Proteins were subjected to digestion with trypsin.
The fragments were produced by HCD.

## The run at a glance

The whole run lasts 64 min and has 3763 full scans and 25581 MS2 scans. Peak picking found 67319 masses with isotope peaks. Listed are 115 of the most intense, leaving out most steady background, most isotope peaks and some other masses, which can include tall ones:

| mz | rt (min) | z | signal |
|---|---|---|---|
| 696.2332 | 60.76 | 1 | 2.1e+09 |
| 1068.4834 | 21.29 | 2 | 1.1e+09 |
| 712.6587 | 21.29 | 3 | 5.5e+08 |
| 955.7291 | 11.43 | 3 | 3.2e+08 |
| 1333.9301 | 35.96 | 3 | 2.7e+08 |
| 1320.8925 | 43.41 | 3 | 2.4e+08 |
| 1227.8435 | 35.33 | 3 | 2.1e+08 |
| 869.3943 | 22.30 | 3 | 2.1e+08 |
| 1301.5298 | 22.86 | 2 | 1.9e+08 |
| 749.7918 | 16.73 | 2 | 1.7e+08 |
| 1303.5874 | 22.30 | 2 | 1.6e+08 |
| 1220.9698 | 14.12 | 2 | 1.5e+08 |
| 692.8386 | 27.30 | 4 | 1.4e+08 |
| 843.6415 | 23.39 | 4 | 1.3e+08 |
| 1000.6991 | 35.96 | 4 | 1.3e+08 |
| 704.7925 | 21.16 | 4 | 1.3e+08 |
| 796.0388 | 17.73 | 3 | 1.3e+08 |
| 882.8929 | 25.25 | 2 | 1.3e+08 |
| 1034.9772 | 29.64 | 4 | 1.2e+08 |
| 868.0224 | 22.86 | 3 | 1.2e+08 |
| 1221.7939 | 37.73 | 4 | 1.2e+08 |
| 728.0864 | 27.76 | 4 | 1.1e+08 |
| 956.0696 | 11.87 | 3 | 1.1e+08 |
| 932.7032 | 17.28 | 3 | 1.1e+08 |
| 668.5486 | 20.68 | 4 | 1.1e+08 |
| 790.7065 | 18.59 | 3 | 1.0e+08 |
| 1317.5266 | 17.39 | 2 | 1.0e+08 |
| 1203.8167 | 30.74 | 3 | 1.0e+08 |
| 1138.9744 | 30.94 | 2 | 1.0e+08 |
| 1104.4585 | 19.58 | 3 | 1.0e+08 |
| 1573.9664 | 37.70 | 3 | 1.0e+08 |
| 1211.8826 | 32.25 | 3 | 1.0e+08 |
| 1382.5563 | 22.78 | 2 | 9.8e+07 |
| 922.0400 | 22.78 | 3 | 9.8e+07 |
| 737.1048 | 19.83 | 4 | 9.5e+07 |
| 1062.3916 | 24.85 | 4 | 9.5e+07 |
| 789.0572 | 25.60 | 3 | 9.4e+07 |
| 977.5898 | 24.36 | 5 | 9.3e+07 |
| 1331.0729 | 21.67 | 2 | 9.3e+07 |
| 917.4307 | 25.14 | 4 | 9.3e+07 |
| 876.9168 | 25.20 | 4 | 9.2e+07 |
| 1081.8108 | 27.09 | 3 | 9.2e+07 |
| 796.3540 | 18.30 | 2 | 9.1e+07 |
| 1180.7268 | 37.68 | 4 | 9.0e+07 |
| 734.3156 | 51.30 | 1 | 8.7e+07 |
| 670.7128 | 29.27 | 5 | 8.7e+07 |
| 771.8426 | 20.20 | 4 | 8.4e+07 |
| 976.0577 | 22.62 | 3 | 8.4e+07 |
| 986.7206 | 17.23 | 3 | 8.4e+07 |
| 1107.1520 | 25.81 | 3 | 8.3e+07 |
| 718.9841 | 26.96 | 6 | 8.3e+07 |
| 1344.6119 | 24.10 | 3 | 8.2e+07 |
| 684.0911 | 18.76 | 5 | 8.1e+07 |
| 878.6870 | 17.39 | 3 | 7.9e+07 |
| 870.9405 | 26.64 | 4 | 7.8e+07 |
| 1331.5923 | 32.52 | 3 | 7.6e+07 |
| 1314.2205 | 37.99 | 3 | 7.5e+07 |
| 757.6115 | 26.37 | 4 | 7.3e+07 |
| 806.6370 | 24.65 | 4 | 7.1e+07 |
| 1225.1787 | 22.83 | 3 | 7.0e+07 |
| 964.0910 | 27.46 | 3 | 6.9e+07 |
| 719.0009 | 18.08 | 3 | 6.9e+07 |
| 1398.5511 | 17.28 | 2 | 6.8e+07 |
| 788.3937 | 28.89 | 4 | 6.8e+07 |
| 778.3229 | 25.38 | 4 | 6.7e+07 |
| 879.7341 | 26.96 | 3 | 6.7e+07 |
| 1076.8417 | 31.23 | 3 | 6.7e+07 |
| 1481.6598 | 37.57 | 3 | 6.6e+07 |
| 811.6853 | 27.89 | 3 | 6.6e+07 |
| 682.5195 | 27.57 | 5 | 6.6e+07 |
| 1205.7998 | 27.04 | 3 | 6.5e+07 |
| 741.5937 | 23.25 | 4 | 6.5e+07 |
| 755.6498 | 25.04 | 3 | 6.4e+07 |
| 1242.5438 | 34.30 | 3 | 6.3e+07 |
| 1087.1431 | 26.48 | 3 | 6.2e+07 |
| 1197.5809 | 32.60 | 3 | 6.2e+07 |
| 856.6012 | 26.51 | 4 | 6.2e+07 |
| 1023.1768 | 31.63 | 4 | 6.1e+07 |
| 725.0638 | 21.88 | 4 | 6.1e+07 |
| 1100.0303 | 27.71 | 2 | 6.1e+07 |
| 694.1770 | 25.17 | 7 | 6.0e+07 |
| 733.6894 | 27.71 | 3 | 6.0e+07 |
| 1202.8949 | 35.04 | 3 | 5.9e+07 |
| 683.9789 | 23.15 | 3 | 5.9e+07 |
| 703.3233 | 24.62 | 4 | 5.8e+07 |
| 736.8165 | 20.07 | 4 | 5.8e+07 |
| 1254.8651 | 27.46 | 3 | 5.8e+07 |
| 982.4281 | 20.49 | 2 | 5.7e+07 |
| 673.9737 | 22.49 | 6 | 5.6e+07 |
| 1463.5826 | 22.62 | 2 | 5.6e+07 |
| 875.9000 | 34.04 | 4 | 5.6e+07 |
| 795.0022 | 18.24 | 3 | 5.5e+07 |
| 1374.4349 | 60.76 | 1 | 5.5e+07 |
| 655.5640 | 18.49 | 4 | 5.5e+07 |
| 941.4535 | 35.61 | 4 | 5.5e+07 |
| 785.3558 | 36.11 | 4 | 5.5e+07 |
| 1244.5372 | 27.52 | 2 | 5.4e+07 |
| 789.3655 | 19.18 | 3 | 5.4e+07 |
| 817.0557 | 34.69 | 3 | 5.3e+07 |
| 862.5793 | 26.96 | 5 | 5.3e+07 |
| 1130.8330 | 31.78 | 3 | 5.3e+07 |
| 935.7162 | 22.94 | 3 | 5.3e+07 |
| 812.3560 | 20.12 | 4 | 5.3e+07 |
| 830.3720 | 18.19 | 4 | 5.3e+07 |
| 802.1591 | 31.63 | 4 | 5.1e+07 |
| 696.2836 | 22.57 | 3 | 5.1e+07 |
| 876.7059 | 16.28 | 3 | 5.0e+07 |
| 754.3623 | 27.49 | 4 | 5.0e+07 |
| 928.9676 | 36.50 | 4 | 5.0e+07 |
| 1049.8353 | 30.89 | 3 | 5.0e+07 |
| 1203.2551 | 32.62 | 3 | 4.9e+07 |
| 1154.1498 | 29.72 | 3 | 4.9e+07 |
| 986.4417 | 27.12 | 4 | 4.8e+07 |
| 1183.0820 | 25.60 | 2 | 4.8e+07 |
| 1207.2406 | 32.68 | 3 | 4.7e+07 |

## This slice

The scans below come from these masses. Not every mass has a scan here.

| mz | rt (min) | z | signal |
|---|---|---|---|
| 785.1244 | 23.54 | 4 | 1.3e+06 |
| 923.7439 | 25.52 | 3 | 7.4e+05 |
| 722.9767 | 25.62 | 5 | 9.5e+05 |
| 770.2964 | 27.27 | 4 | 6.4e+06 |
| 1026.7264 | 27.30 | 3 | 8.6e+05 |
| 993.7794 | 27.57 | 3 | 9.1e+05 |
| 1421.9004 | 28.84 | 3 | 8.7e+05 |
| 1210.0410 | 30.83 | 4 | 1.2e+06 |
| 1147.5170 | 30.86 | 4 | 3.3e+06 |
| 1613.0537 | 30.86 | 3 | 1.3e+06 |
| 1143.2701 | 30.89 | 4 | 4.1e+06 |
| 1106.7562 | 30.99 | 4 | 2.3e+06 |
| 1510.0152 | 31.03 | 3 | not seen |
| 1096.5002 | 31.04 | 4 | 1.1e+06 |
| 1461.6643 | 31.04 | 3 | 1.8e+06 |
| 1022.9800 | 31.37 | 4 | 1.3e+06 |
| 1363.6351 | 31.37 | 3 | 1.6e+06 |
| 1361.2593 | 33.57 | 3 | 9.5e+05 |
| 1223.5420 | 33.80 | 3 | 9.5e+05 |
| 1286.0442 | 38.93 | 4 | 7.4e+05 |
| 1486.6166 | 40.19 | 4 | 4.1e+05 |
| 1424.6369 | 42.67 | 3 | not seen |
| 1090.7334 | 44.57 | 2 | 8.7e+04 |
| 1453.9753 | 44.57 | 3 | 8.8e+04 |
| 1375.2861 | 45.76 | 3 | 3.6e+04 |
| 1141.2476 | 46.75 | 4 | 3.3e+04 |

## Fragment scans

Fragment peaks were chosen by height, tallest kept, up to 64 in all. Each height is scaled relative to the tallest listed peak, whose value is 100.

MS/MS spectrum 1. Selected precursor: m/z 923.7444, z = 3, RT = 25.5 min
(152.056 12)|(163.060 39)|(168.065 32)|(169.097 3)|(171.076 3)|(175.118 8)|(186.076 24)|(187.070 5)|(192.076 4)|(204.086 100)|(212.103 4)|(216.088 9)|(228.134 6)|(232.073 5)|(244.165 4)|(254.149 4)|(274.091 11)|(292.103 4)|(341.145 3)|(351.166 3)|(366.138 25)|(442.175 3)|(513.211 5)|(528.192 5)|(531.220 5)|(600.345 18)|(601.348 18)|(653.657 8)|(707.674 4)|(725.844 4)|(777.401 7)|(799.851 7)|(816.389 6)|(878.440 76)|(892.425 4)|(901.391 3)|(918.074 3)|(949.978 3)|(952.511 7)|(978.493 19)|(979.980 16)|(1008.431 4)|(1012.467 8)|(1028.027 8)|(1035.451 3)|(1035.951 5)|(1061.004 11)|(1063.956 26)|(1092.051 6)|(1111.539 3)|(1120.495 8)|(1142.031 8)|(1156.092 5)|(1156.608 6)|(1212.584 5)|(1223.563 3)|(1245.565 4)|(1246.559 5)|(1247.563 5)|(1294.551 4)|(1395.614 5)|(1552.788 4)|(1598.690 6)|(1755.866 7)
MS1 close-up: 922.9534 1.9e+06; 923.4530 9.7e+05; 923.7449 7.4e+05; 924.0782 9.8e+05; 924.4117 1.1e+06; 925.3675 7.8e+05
Marked peaks:
244.17,y2 +PK
1012.47,y9
1111.54,y10 +V
1212.58,y11 +T
228.13,b2 +IN
168.07,ox HexNAc-2H2O
186.08,ox HexNAc-H2O
204.09,ox HexNAc
366.14,ox HexHexNAc
528.19,ox Hex2HexNAc
653.66,Y2+++
707.67,Y3+++
878.44,Y1++
979.98,Y2++
1061.00,Y3++
1142.03,Y4++
1552.79,Y0
1755.87,Y1
Rank 1: INITVSDVNDHTPK with an N-glycan of about 1216 Da, composition not settled
Chance of being right: 0.90
Not ruled out: none

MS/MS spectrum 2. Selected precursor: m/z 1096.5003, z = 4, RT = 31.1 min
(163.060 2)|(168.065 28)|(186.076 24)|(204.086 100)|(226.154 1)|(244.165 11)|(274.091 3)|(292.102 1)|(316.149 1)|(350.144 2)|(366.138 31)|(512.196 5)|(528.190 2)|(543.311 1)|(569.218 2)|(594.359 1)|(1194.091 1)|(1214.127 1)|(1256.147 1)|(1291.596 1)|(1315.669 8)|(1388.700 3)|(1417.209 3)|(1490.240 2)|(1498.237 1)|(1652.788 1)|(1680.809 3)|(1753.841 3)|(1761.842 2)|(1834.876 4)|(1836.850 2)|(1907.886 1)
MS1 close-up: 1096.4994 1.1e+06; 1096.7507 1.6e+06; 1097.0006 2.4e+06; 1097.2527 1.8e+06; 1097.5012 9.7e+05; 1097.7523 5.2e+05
Marked peaks: no assignments
Rank 1: unidentified

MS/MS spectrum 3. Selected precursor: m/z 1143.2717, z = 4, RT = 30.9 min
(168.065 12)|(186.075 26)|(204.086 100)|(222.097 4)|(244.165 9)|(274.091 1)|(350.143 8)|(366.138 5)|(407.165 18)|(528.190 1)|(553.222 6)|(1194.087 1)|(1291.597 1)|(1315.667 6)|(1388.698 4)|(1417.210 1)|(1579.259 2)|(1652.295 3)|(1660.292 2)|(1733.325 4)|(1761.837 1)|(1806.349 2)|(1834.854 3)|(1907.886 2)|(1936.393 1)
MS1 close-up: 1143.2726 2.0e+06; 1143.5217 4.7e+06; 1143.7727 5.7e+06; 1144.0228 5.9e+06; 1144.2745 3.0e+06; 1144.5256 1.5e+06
Marked peaks: no assignments
Rank 1: no reliable match

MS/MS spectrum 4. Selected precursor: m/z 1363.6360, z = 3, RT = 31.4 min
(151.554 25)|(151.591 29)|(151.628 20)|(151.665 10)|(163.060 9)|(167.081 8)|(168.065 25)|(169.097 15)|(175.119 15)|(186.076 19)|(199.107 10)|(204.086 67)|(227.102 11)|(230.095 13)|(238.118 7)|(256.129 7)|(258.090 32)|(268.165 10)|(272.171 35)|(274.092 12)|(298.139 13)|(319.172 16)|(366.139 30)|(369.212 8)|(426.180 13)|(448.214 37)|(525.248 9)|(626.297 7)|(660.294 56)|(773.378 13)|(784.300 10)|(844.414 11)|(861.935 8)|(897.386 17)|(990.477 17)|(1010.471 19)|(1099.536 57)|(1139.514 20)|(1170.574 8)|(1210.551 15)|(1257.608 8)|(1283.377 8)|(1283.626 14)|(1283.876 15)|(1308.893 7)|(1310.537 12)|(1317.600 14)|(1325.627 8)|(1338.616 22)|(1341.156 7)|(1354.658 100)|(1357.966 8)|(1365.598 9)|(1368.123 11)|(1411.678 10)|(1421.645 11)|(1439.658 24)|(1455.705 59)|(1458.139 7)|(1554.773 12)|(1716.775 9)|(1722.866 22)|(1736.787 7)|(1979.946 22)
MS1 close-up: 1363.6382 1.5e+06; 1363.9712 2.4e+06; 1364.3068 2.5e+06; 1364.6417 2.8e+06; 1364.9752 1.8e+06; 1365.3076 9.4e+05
Marked peaks:
175.12,y1 +R
319.17,y3 +GS
448.21,y4 +E
660.29,y6 +PD
773.38,y7 +L
844.41,y8 +A
1099.54,y11 +PSA
1170.57,y12 +A
1257.61,y13 +S
1354.66,y14 +P
1455.71,y15 +T
1554.77,y16 +V
1722.87,y18 +PA
861.94,y18++
1979.95,y20 +PC[+57.0215]
990.48,y20++
1325.63,y27++
784.30,b7
897.39,b8 +L
1010.47,b9 +L
1139.51,b10 +E
1210.55,b11 +A
1338.62,b12 +Q
1439.66,b13 +T
1736.79,b16 +PEA
1317.60,b25++
1368.12,b26++ +T
1421.65,b13-H2O
1357.97,precursor-NH3+++
169.10,int PA
199.11,int TP
227.10,int PE
230.10,int PC[+57.0215]-CO
238.12,int ASP-H2O
256.13,int ASP
258.09,int PC[+57.0215]
268.17,int PAV
298.14,int PEA
369.21,int PAVT
426.18,int PC[+57.0215]PA
525.25,int PC[+57.0215]PAV
626.30,int PC[+57.0215]PAVT
Rank 1: SSPC[+57.0215]HSQLLEAQTPEASQASPC[+57.0215]PAVTPSAPSAALPDEGSR
Chance of being right: 0.99
Not ruled out: none

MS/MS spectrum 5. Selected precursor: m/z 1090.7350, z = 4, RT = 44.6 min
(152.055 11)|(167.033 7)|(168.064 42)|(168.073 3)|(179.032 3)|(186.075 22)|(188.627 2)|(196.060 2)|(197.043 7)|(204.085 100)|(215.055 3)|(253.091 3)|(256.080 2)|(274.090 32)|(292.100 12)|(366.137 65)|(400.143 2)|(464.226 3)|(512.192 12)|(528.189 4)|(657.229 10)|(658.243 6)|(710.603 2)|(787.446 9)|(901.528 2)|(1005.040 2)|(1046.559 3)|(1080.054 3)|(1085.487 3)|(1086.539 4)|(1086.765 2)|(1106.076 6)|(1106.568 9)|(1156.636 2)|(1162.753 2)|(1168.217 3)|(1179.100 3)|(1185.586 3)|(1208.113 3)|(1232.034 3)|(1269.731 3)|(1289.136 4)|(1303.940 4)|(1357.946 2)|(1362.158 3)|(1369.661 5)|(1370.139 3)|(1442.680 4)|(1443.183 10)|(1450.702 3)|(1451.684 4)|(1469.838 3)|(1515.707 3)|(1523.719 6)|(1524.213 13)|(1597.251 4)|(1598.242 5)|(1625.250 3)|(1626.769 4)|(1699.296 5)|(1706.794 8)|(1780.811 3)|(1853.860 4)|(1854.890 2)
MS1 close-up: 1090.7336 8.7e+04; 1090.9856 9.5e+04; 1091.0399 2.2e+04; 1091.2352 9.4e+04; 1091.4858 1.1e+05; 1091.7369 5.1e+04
Marked peaks:
464.23,y4
787.45,y7 +PLL
1156.64,y10 +QQL
1269.73,y11 +L
1469.84,y13 +SI
253.09,b2 +DH
168.06,ox HexNAc-2H2O
186.08,ox HexNAc-H2O
204.09,ox HexNAc
274.09,ox NeuAc-H2O
292.10,ox NeuAc
366.14,ox HexHexNAc
512.19,ox HexHexNAcFuc
528.19,ox Hex2HexNAc
657.23,ox HexHexNAcNeuAc
1106.08,Y1++
1179.10,Y1+Fuc++
1369.66,Y4++
1450.70,Y5++
1106.57,Y1++ isotope
Rank 1: DHN[+2350.8304]ATSILQQLPLLSAMR as its M+1 isotope
Chance of being right: 0.90
Not ruled out: none

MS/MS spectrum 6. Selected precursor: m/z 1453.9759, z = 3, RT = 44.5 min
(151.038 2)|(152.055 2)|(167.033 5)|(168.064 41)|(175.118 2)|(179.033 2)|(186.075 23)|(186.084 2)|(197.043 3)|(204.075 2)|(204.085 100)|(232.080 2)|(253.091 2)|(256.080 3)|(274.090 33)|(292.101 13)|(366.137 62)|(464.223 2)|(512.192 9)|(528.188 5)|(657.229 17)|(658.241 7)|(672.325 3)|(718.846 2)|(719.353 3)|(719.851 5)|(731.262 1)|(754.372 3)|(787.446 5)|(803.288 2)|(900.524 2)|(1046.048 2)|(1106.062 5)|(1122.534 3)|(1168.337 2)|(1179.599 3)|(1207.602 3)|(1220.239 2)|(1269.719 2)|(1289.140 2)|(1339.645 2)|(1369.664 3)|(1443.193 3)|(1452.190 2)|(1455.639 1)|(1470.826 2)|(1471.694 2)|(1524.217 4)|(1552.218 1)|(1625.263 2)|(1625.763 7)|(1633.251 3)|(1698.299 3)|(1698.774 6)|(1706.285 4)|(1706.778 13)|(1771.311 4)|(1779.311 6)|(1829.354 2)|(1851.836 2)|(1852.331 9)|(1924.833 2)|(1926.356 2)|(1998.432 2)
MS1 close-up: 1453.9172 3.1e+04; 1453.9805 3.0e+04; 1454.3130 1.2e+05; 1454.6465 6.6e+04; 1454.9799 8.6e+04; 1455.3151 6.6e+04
Marked peaks:
175.12,y1 +R
464.22,y4 +SAM
787.45,y7 +PLL
900.52,y8 +L
1269.72,y11 +LQQ
253.09,b2 +DH
168.06,ox HexNAc-2H2O
186.08,ox HexNAc-H2O
204.09,ox HexNAc
274.09,ox NeuAc-H2O
292.10,ox NeuAc
366.14,ox HexHexNAc
512.19,ox HexHexNAcFuc
528.19,ox Hex2HexNAc
657.23,ox HexHexNAcNeuAc
1106.06,Y1++
1207.60,Y2++
1369.66,Y4++
186.08,int NA
Rank 1: DHN[+2350.8304]ATSILQQLPLLSAMR as its M+1 isotope
Chance of being right: 0.90
Not ruled out: none

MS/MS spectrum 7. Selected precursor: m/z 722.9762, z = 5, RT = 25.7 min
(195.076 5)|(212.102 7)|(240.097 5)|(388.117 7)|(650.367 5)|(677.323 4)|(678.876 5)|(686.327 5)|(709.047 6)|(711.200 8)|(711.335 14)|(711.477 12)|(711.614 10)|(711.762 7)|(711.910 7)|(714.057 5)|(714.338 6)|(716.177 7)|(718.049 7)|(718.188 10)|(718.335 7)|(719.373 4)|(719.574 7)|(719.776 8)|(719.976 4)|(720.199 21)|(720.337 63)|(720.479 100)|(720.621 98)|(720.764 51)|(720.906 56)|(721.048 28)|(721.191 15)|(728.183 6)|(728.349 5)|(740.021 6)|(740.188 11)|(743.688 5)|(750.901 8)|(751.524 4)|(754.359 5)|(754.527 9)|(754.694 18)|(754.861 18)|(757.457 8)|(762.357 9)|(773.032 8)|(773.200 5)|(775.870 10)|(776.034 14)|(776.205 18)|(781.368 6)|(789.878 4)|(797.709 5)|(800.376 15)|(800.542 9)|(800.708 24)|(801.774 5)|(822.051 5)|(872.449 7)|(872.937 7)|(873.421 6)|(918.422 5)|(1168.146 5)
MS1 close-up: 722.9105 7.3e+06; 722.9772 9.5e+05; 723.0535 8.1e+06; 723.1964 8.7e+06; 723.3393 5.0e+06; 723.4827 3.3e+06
Marked peaks:
757.46,y7
650.37,y12++
678.88,y13++ +G
750.90,y15++ +GS
872.45,y17++ +DQ
719.37,precursor-H2O^5
719.57,precursor-NH3^5
719.78,precursor-NH3^5 isotope
719.98,precursor-NH3^5 2nd isotope
Rank 1: KPLVTGSKEPSITQGNTEDQGSGPSETKPVVSISR
Chance of being right: 0.60
Not ruled out: none

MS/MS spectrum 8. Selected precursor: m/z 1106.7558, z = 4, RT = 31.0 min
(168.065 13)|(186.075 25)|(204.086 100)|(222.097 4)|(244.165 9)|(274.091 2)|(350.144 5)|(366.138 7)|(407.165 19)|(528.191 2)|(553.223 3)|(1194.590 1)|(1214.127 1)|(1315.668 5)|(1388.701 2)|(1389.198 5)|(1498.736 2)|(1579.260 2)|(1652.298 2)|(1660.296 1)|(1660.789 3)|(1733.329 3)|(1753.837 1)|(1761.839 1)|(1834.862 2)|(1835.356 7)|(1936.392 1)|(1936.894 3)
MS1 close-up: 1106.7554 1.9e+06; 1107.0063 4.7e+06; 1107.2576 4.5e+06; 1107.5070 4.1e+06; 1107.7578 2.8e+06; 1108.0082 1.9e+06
Marked peaks: no assignments
Rank 1: no peptide assigned

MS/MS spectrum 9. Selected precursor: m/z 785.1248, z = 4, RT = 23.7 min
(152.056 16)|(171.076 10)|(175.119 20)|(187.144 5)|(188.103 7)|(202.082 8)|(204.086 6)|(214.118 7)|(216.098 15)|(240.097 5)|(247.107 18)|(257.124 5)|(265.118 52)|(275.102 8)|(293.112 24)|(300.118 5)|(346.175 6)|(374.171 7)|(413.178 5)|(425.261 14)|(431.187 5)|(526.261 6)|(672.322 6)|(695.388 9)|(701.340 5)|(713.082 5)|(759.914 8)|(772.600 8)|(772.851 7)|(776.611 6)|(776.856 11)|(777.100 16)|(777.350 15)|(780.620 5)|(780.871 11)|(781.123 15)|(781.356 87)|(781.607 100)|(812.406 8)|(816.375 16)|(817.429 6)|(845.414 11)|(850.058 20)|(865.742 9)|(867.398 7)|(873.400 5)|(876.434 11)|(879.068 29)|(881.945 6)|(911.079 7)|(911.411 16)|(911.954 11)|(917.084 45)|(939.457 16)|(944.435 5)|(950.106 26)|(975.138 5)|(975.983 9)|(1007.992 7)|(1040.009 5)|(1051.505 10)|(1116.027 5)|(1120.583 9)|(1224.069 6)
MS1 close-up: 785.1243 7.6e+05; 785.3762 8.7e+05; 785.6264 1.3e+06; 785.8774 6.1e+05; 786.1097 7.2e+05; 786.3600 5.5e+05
Marked peaks:
346.18,y5++
845.41,y7 +PG
812.41,y14++
876.43,y15++ +Q
911.95,y16++ +A
975.98,y17++ +Q
1040.01,y18++ +Q
216.10,b2 +NT
431.19,b4 +NT
1224.07,b23++
413.18,b4-H2O
526.26,b5-H2O
188.10,a2
780.62,precursor-H2O++++
780.87,precursor-NH3++++
781.12,precursor-NH3++++ isotope
Rank 1: NTNTINN[+0.9840]GTQQQAQSM[+15.9949]TTTIKPGDDWKK
Chance of being right: 0.75
Not ruled out: NTNTIN[+0.9840]NGTQQQAQSM[+15.9949]TTTIKPGDDWKK (0.10)

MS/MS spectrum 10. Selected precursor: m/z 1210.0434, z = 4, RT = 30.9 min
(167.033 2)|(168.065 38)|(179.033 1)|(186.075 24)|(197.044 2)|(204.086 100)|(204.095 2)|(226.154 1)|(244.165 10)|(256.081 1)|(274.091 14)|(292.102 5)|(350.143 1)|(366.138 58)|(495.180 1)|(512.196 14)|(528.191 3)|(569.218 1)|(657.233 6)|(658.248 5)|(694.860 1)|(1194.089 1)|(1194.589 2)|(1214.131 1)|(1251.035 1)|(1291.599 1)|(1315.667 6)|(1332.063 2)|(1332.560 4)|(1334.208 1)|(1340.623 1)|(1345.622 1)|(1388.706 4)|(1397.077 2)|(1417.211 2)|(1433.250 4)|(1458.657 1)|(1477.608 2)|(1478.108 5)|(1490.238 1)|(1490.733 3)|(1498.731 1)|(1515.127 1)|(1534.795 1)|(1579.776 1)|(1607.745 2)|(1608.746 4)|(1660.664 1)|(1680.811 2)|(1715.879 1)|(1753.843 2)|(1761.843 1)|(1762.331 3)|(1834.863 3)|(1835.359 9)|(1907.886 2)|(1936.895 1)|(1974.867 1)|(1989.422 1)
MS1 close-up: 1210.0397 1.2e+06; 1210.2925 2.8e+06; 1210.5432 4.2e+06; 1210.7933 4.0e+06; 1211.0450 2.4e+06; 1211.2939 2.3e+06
Marked peaks: no assignments
Rank 1: unassigned

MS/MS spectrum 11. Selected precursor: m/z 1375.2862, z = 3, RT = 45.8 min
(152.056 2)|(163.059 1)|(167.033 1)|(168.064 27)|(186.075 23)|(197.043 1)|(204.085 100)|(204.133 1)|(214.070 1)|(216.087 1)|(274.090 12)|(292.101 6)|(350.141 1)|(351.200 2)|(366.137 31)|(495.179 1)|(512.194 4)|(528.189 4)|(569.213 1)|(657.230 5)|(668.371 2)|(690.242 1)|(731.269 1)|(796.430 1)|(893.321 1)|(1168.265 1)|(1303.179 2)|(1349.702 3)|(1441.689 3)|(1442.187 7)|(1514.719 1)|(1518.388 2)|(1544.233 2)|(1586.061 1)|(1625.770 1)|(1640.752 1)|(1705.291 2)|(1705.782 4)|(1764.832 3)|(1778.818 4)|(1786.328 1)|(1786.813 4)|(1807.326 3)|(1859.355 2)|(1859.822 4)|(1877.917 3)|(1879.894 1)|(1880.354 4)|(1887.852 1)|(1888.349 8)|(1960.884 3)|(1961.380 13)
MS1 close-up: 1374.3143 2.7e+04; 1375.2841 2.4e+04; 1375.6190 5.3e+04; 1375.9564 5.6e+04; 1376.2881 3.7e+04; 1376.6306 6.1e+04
Marked peaks:
204.13,y2 +GK
351.20,y3 +F
668.37,y6 +GFL
796.43,y7 +Q
1349.70,y12
1764.83,y16
1877.92,y17 +I
168.06,ox HexNAc-2H2O
186.08,ox HexNAc-H2O
204.09,ox HexNAc
366.14,ox HexHexNAc
512.19,ox HexHexNAcFuc
528.19,ox Hex2HexNAc
1441.69,Y1++
1514.72,Y1+Fuc++
1705.29,Y4++
1442.19,Y1++ isotope
1705.78,Y4++ isotope
Rank 1: GTEVNTTVIGENDPIDEVQGFLFGK, glycosylated (about 1445 Da of glycan, composition uncertain)
Chance of being right: 0.90
Not ruled out: none

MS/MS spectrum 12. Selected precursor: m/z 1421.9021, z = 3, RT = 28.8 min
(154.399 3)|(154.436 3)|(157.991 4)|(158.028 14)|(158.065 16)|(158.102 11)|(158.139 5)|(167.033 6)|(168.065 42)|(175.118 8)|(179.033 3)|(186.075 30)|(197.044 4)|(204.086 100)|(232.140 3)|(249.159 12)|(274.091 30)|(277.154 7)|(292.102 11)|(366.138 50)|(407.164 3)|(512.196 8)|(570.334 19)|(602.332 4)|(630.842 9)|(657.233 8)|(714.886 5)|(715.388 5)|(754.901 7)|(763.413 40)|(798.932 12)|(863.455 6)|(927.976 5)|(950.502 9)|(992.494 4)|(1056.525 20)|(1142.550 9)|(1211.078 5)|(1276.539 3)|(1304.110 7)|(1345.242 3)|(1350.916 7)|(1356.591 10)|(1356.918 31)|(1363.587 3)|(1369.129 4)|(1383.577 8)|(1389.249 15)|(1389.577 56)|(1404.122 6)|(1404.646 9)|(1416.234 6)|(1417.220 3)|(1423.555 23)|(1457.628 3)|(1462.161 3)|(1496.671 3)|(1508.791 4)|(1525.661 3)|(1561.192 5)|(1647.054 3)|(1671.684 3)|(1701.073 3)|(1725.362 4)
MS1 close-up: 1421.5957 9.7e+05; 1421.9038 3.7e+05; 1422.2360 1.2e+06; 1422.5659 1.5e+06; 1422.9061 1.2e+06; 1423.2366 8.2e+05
Marked peaks:
175.12,y1 +R
232.14,y2 +G
570.33,y6
950.50,y10
602.33,y12++ +PR
630.84,y13++ +G
714.89,y15++ +PA
763.41,y16++ +P
798.93,y17++ +A
863.46,y18++ +E
927.98,y19++ +E
992.49,y20++ +E
1056.53,y22++ +GA
1142.55,y24++ +GD
1211.08,y25++ +H
1304.11,y27++ +GE
277.15,b2 +YL
1508.79,y16-NH3
754.90,y16-NH3++
249.16,a2
1389.25,precursor-H3PO4+++
1416.23,precursor-NH3+++
715.39,y15++ isotope
1389.58,precursor-H3PO4+++ isotope
Rank 1: YLEEDNS[+79.9663]DES[+79.9663]DAEGEHGDGAEEEAPPAGPRPGPEPAGLGR
Chance of being right: 0.70
Not ruled out: none

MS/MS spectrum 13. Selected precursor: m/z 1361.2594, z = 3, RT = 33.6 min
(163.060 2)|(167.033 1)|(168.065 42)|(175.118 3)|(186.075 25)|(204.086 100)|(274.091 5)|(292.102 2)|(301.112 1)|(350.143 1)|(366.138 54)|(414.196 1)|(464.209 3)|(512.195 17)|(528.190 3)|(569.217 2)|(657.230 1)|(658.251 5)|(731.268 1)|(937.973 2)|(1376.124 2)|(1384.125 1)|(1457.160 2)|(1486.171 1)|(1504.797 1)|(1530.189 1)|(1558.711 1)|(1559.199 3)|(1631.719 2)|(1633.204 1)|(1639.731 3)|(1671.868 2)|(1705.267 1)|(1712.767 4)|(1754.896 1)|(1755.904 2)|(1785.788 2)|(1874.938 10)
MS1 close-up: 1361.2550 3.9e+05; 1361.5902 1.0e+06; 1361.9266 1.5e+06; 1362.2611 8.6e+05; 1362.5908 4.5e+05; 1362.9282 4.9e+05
Marked peaks:
175.12,y1 +R
464.21,y4 +SSD
301.11,b3 +GDQ
414.20,b4 +L
168.07,ox HexNAc-2H2O
186.08,ox HexNAc-H2O
204.09,ox HexNAc
274.09,ox NeuAc-H2O
292.10,ox NeuAc
366.14,ox HexHexNAc
512.20,ox HexHexNAcFuc
528.19,ox Hex2HexNAc
657.23,ox HexHexNAcNeuAc
937.97,Y1++
1671.87,Y0
1874.94,Y1
Rank 1: GDQLILNLNNISSDR with an N-glycan of about 2409 Da, composition not settled, taking the precursor as the M+1 isotope peak
Chance of being right: 0.90
Not ruled out: none

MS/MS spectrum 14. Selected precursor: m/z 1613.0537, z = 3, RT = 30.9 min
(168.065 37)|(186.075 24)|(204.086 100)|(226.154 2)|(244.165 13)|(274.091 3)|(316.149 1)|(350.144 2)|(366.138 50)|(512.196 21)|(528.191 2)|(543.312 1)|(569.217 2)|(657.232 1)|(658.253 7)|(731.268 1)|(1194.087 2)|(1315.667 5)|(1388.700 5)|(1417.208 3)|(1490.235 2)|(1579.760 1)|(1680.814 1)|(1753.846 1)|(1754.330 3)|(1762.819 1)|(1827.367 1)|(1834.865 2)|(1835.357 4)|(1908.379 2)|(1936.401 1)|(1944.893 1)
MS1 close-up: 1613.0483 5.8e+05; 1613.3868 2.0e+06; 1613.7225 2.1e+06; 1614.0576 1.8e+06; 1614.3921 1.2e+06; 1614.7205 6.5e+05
Marked peaks: no assignments
Rank 1: none found

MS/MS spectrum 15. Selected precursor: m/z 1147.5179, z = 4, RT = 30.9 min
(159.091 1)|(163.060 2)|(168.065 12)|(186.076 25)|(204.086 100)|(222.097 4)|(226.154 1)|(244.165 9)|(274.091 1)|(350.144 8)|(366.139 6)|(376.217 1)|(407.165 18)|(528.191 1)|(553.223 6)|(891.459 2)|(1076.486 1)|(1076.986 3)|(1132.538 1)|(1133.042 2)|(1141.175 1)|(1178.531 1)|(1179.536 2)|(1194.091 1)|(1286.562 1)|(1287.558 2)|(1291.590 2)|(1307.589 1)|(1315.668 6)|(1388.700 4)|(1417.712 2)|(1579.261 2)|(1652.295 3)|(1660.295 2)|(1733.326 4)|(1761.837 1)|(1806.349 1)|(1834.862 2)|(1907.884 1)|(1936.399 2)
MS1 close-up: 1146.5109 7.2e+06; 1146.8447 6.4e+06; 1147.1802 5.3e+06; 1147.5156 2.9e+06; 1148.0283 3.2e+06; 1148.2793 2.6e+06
Marked peaks: no assignments
Rank 1: unidentified

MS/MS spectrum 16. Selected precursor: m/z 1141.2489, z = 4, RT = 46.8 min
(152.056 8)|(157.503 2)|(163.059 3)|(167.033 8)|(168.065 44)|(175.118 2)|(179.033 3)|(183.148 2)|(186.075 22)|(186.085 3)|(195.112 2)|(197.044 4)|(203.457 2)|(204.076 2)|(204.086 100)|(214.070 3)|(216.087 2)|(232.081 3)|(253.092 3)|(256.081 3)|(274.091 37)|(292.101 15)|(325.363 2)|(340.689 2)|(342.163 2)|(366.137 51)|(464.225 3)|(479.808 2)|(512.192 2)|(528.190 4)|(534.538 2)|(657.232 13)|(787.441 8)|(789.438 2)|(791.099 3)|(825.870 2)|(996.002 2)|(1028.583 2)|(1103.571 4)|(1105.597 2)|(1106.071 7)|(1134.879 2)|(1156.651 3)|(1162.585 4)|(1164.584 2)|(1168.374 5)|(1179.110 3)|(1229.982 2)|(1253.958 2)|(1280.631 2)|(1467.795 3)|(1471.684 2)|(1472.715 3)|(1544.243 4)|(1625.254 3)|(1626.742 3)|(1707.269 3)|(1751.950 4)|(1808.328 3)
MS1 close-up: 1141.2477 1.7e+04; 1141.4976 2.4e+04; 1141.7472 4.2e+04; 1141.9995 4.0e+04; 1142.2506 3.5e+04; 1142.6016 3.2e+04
Marked peaks:
175.12,y1 +R
464.23,y4 +SAM
787.44,y7 +PLL
1028.58,y9 +QL
1156.65,y10 +Q
253.09,b2 +DH
168.07,ox HexNAc-2H2O
186.08,ox HexNAc-H2O
204.09,ox HexNAc
274.09,ox NeuAc-H2O
292.10,ox NeuAc
366.14,ox HexHexNAc
512.19,ox HexHexNAcFuc
528.19,ox Hex2HexNAc
657.23,ox HexHexNAcNeuAc
1106.07,Y1++
1179.11,Y1+Fuc++
1280.63,Y2+Fuc++
186.09,int NA
Rank 1: DHN[+2553.9097]ATSILQQLPLLSAMR
Chance of being right: 0.90
Not ruled out: none

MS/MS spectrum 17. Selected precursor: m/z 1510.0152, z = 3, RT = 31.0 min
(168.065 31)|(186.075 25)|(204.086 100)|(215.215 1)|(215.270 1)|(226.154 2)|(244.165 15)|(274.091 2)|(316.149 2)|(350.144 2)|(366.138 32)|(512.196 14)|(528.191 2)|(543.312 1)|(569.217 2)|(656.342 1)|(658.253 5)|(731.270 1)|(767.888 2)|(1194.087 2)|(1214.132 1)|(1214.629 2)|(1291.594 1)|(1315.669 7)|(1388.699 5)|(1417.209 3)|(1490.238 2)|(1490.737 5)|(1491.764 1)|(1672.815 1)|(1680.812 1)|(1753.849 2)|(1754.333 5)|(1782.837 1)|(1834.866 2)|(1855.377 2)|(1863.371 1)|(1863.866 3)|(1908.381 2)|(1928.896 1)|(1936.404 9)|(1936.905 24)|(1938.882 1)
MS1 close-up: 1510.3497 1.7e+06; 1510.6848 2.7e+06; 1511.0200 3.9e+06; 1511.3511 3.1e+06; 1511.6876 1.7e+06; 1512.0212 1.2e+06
Marked peaks: no assignments
Rank 1: unidentified

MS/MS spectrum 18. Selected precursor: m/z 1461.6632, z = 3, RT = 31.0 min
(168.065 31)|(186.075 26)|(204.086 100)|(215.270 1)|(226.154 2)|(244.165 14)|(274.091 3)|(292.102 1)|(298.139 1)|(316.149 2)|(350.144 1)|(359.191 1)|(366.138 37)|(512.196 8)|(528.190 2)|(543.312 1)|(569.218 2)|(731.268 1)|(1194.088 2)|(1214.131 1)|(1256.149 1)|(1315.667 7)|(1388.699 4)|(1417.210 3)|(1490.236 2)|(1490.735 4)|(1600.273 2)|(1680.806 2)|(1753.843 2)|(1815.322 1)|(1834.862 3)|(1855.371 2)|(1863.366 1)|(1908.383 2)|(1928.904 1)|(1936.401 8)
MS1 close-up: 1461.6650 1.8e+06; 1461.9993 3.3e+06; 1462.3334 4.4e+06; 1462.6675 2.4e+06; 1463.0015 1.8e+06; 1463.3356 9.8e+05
Marked peaks: no assignments
Rank 1: unassigned

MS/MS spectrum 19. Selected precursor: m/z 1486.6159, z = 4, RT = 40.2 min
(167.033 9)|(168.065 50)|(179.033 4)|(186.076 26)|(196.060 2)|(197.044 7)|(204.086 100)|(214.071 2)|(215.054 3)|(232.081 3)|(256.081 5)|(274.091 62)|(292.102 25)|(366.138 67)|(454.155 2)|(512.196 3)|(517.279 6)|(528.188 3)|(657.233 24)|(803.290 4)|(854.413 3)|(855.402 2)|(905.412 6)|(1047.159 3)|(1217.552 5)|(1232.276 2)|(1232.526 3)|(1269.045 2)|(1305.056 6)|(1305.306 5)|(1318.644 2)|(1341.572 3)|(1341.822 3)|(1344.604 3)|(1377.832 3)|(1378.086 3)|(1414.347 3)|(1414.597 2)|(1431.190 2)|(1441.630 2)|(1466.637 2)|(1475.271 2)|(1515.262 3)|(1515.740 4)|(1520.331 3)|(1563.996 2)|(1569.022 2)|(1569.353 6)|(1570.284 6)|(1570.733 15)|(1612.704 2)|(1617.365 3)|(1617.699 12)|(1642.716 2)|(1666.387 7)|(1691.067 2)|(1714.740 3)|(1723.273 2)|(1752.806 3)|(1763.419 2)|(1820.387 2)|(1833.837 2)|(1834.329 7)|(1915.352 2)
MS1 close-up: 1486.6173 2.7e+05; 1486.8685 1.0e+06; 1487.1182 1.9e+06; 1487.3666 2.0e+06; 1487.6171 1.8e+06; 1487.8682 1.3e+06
Marked peaks: no assignments
Rank 1: unknown

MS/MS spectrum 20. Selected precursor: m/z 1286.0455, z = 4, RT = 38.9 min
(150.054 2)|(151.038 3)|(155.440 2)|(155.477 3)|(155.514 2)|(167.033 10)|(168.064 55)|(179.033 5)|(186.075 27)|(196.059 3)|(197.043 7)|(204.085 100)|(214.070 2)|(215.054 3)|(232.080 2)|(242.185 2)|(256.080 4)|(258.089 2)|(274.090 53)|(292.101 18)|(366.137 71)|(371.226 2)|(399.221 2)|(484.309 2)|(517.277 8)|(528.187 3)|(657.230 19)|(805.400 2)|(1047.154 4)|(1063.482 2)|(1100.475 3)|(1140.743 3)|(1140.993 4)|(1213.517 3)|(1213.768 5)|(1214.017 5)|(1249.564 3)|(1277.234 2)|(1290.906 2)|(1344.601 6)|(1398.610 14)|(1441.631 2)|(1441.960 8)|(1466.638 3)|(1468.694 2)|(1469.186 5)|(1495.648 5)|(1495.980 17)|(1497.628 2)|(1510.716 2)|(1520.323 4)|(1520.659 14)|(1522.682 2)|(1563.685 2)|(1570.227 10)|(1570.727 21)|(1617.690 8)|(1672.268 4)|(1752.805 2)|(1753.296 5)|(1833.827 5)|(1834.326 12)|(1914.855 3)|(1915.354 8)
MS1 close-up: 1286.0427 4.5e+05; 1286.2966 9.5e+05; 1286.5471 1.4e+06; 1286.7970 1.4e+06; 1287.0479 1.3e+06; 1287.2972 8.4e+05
Marked peaks:
517.28,y4
805.40,y6 +C[+57.0215]K
1063.48,y8 +EE
1249.56,y9 +W
242.19,b2 +LK
371.23,b3 +E
484.31,b4 +L
1140.99,y18-H2O++
168.06,ox HexNAc-2H2O
186.08,ox HexNAc-H2O
204.09,ox HexNAc
274.09,ox NeuAc-H2O
292.10,ox NeuAc
366.14,ox HexHexNAc
528.19,ox Hex2HexNAc
657.23,ox HexHexNAcNeuAc
1047.15,Y1+++
1468.69,Y0++
1570.23,Y1++
1752.81,Y3++
1833.83,Y4++
1914.86,Y5++
258.09,int PC[+57.0215]
1469.19,Y0++ isotope
1570.73,Y1++ isotope
1753.30,Y3++ isotope
1834.33,Y4++ isotope
1915.35,Y5++ isotope
Rank 1: LKELPGVC[+57.0215]N[+2204.7724]ETMMALWEEC[+57.0215]KPC[+57.0215]LK
Chance of being right: 0.90
Not ruled out: none

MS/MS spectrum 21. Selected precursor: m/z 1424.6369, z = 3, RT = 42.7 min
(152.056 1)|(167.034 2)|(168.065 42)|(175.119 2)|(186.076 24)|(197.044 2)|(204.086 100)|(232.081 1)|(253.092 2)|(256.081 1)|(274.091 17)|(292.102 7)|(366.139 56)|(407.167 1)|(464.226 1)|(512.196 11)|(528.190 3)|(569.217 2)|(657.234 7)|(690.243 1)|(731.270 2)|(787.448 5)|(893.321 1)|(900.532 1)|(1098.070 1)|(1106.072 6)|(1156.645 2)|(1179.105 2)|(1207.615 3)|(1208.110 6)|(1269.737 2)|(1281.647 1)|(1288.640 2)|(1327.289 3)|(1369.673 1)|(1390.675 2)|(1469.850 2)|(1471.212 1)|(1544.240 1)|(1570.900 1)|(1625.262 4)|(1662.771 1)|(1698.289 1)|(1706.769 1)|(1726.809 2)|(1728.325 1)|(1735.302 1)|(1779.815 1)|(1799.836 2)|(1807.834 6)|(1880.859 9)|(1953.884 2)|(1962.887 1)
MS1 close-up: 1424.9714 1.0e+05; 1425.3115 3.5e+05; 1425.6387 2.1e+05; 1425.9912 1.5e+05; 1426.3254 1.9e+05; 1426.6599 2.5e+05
Marked peaks:
175.12,y1 +R
464.23,y4 +SAM
787.45,y7 +PLL
900.53,y8 +L
1156.65,y10 +QQ
1269.74,y11 +L
1469.85,y13 +SI
1570.90,y14 +T
253.09,b2 +DH
168.07,ox HexNAc-2H2O
186.08,ox HexNAc-H2O
204.09,ox HexNAc
274.09,ox NeuAc-H2O
292.10,ox NeuAc
366.14,ox HexHexNAc
512.20,ox HexHexNAcFuc
528.19,ox Hex2HexNAc
657.23,ox HexHexNAcNeuAc
1106.07,Y1++
1179.11,Y1+Fuc++
1207.62,Y2++
1288.64,Y3++
1369.67,Y4++
1208.11,Y2++ isotope
Rank 1: DHN[+2262.8143]ATSILQQLPLLSAMR as its M+1 isotope
Chance of being right: 0.90
Not ruled out: none

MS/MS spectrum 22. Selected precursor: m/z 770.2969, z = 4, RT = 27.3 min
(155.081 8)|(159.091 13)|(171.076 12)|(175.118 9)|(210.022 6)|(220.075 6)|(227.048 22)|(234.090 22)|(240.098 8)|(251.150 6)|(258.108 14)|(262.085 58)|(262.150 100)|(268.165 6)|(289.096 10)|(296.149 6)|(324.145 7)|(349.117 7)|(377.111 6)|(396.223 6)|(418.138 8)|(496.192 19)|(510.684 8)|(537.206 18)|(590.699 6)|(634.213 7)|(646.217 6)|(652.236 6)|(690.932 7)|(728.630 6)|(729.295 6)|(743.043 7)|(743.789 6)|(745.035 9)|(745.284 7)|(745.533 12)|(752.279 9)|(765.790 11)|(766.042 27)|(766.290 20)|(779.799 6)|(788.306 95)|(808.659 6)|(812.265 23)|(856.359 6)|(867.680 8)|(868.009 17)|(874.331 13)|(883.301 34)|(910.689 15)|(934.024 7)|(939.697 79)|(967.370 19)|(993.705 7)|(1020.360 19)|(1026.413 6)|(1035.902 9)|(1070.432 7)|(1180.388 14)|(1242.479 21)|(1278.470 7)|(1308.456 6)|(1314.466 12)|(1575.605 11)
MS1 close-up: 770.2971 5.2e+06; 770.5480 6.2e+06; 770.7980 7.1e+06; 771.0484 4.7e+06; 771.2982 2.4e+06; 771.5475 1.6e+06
Marked peaks:
175.12,y1 +R
262.15,y2 +S
537.21,y4 +C[+57.0215]D
652.24,y5 +D
812.27,y6 +C[+57.0215]
883.30,y7 +A
1020.36,y8 +H
510.68,y8++
1180.39,y9 +C[+57.0215]
590.70,y9++
1308.46,y10 +Q
1575.61,y13 +PGL
788.31,y13++
874.33,y15++ +GD
967.37,y16++ +W
1035.90,y17++ +H
690.93,y17+++
728.63,y18+++ +L
867.68,y21+++ +C[+57.0215]QE
910.69,y22+++ +E
745.04,y24++++ +C[+57.0215]S
262.09,b2 +TC[+57.0215]
349.12,b3 +S
752.28,b12++
646.22,y10-NH3++
779.80,y13-NH3++
234.09,a2
765.79,precursor-H2O++++
766.04,precursor-NH3++++
155.08,int PG
240.10,int QE-H2O
251.15,int LH
258.11,int QE
268.17,int PGL
289.10,int C[+57.0215]Q
296.15,int HW-CO
324.15,int HW
377.11,int C[+57.0215]SE
396.22,int PGLQ
418.14,int EC[+57.0215]Q
496.19,int HWGD
159.09,immonium W
745.28,y24++++ isotope
745.53,y24++++ 2nd isotope
766.29,precursor-NH3++++ isotope
868.01,y21+++ isotope
Rank 1: TC[+57.0215]SEC[+57.0215]QELHWGDPGLQC[+57.0215]HAC[+57.0215]DC[+57.0215]DSR
Chance of being right: 0.99
Not ruled out: none

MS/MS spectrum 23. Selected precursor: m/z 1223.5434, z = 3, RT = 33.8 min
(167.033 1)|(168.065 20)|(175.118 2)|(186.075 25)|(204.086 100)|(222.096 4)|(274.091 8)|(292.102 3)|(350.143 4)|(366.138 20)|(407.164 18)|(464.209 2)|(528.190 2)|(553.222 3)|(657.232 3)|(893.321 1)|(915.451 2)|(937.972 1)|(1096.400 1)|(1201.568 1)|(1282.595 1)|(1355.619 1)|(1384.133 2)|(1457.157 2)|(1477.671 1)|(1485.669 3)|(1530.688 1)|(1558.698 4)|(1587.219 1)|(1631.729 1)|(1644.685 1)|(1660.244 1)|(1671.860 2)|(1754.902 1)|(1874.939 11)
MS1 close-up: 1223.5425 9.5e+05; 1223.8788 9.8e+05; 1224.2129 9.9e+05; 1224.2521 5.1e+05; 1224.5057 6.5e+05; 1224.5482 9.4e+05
Marked peaks: no assignments
Rank 1: none found

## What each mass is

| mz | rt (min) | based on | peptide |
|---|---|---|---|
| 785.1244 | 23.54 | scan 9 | NTNTINN[+0.9840]GTQQQAQSM[+15.9949]TTTIKPGDDWKK (site uncertain) |
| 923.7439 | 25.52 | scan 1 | INITVSDVNDHTPK plus an N-glycan near 1216 Da; its composition is open |
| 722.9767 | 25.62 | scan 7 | KPLVTGSKEPSITQGNTEDQGSGPSETKPVVSISR (uncertain) |
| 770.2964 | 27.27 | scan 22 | TC[+57.0215]SEC[+57.0215]QELHWGDPGLQC[+57.0215]HAC[+57.0215]DC[+57.0215]DSR |
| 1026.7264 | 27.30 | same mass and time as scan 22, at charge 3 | TC[+57.0215]SEC[+57.0215]QELHWGDPGLQC[+57.0215]HAC[+57.0215]DC[+57.0215]DSR |
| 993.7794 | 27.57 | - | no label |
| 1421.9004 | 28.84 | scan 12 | YLEEDNS[+79.9663]DES[+79.9663]DAEGEHGDGAEEEAPPAGPRPGPEPAGLGR (uncertain) |
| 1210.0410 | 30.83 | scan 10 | no label |
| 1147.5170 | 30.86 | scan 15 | no label |
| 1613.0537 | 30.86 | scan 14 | no label |
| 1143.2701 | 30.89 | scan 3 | no label |
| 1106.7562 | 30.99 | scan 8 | no label |
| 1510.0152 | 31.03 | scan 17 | no label |
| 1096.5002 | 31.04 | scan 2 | no label |
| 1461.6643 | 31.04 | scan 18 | no label |
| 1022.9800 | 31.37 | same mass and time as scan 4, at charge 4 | SSPC[+57.0215]HSQLLEAQTPEASQASPC[+57.0215]PAVTPSAPSAALPDEGSR |
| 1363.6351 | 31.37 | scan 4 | SSPC[+57.0215]HSQLLEAQTPEASQASPC[+57.0215]PAVTPSAPSAALPDEGSR |
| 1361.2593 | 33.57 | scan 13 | GDQLILNLNNISSDR plus an N-glycan near 2409 Da; its composition is open, taking the precursor as the M+1 isotope peak |
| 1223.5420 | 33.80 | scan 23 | no label |
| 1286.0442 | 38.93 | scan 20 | LKELPGVC[+57.0215]N[+2204.7724]ETMMALWEEC[+57.0215]KPC[+57.0215]LK |
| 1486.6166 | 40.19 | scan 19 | no label |
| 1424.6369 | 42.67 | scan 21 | DHN[+2262.8143]ATSILQQLPLLSAMR as its M+1 isotope |
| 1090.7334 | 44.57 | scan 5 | DHN[+2350.8304]ATSILQQLPLLSAMR as its M+1 isotope |
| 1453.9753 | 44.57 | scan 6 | DHN[+2350.8304]ATSILQQLPLLSAMR as its M+1 isotope |
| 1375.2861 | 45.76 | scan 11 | GTEVNTTVIGENDPIDEVQGFLFGK with an N-glycan of about 1445 Da, composition not settled |
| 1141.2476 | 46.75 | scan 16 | DHN[+2553.9097]ATSILQQLPLLSAMR |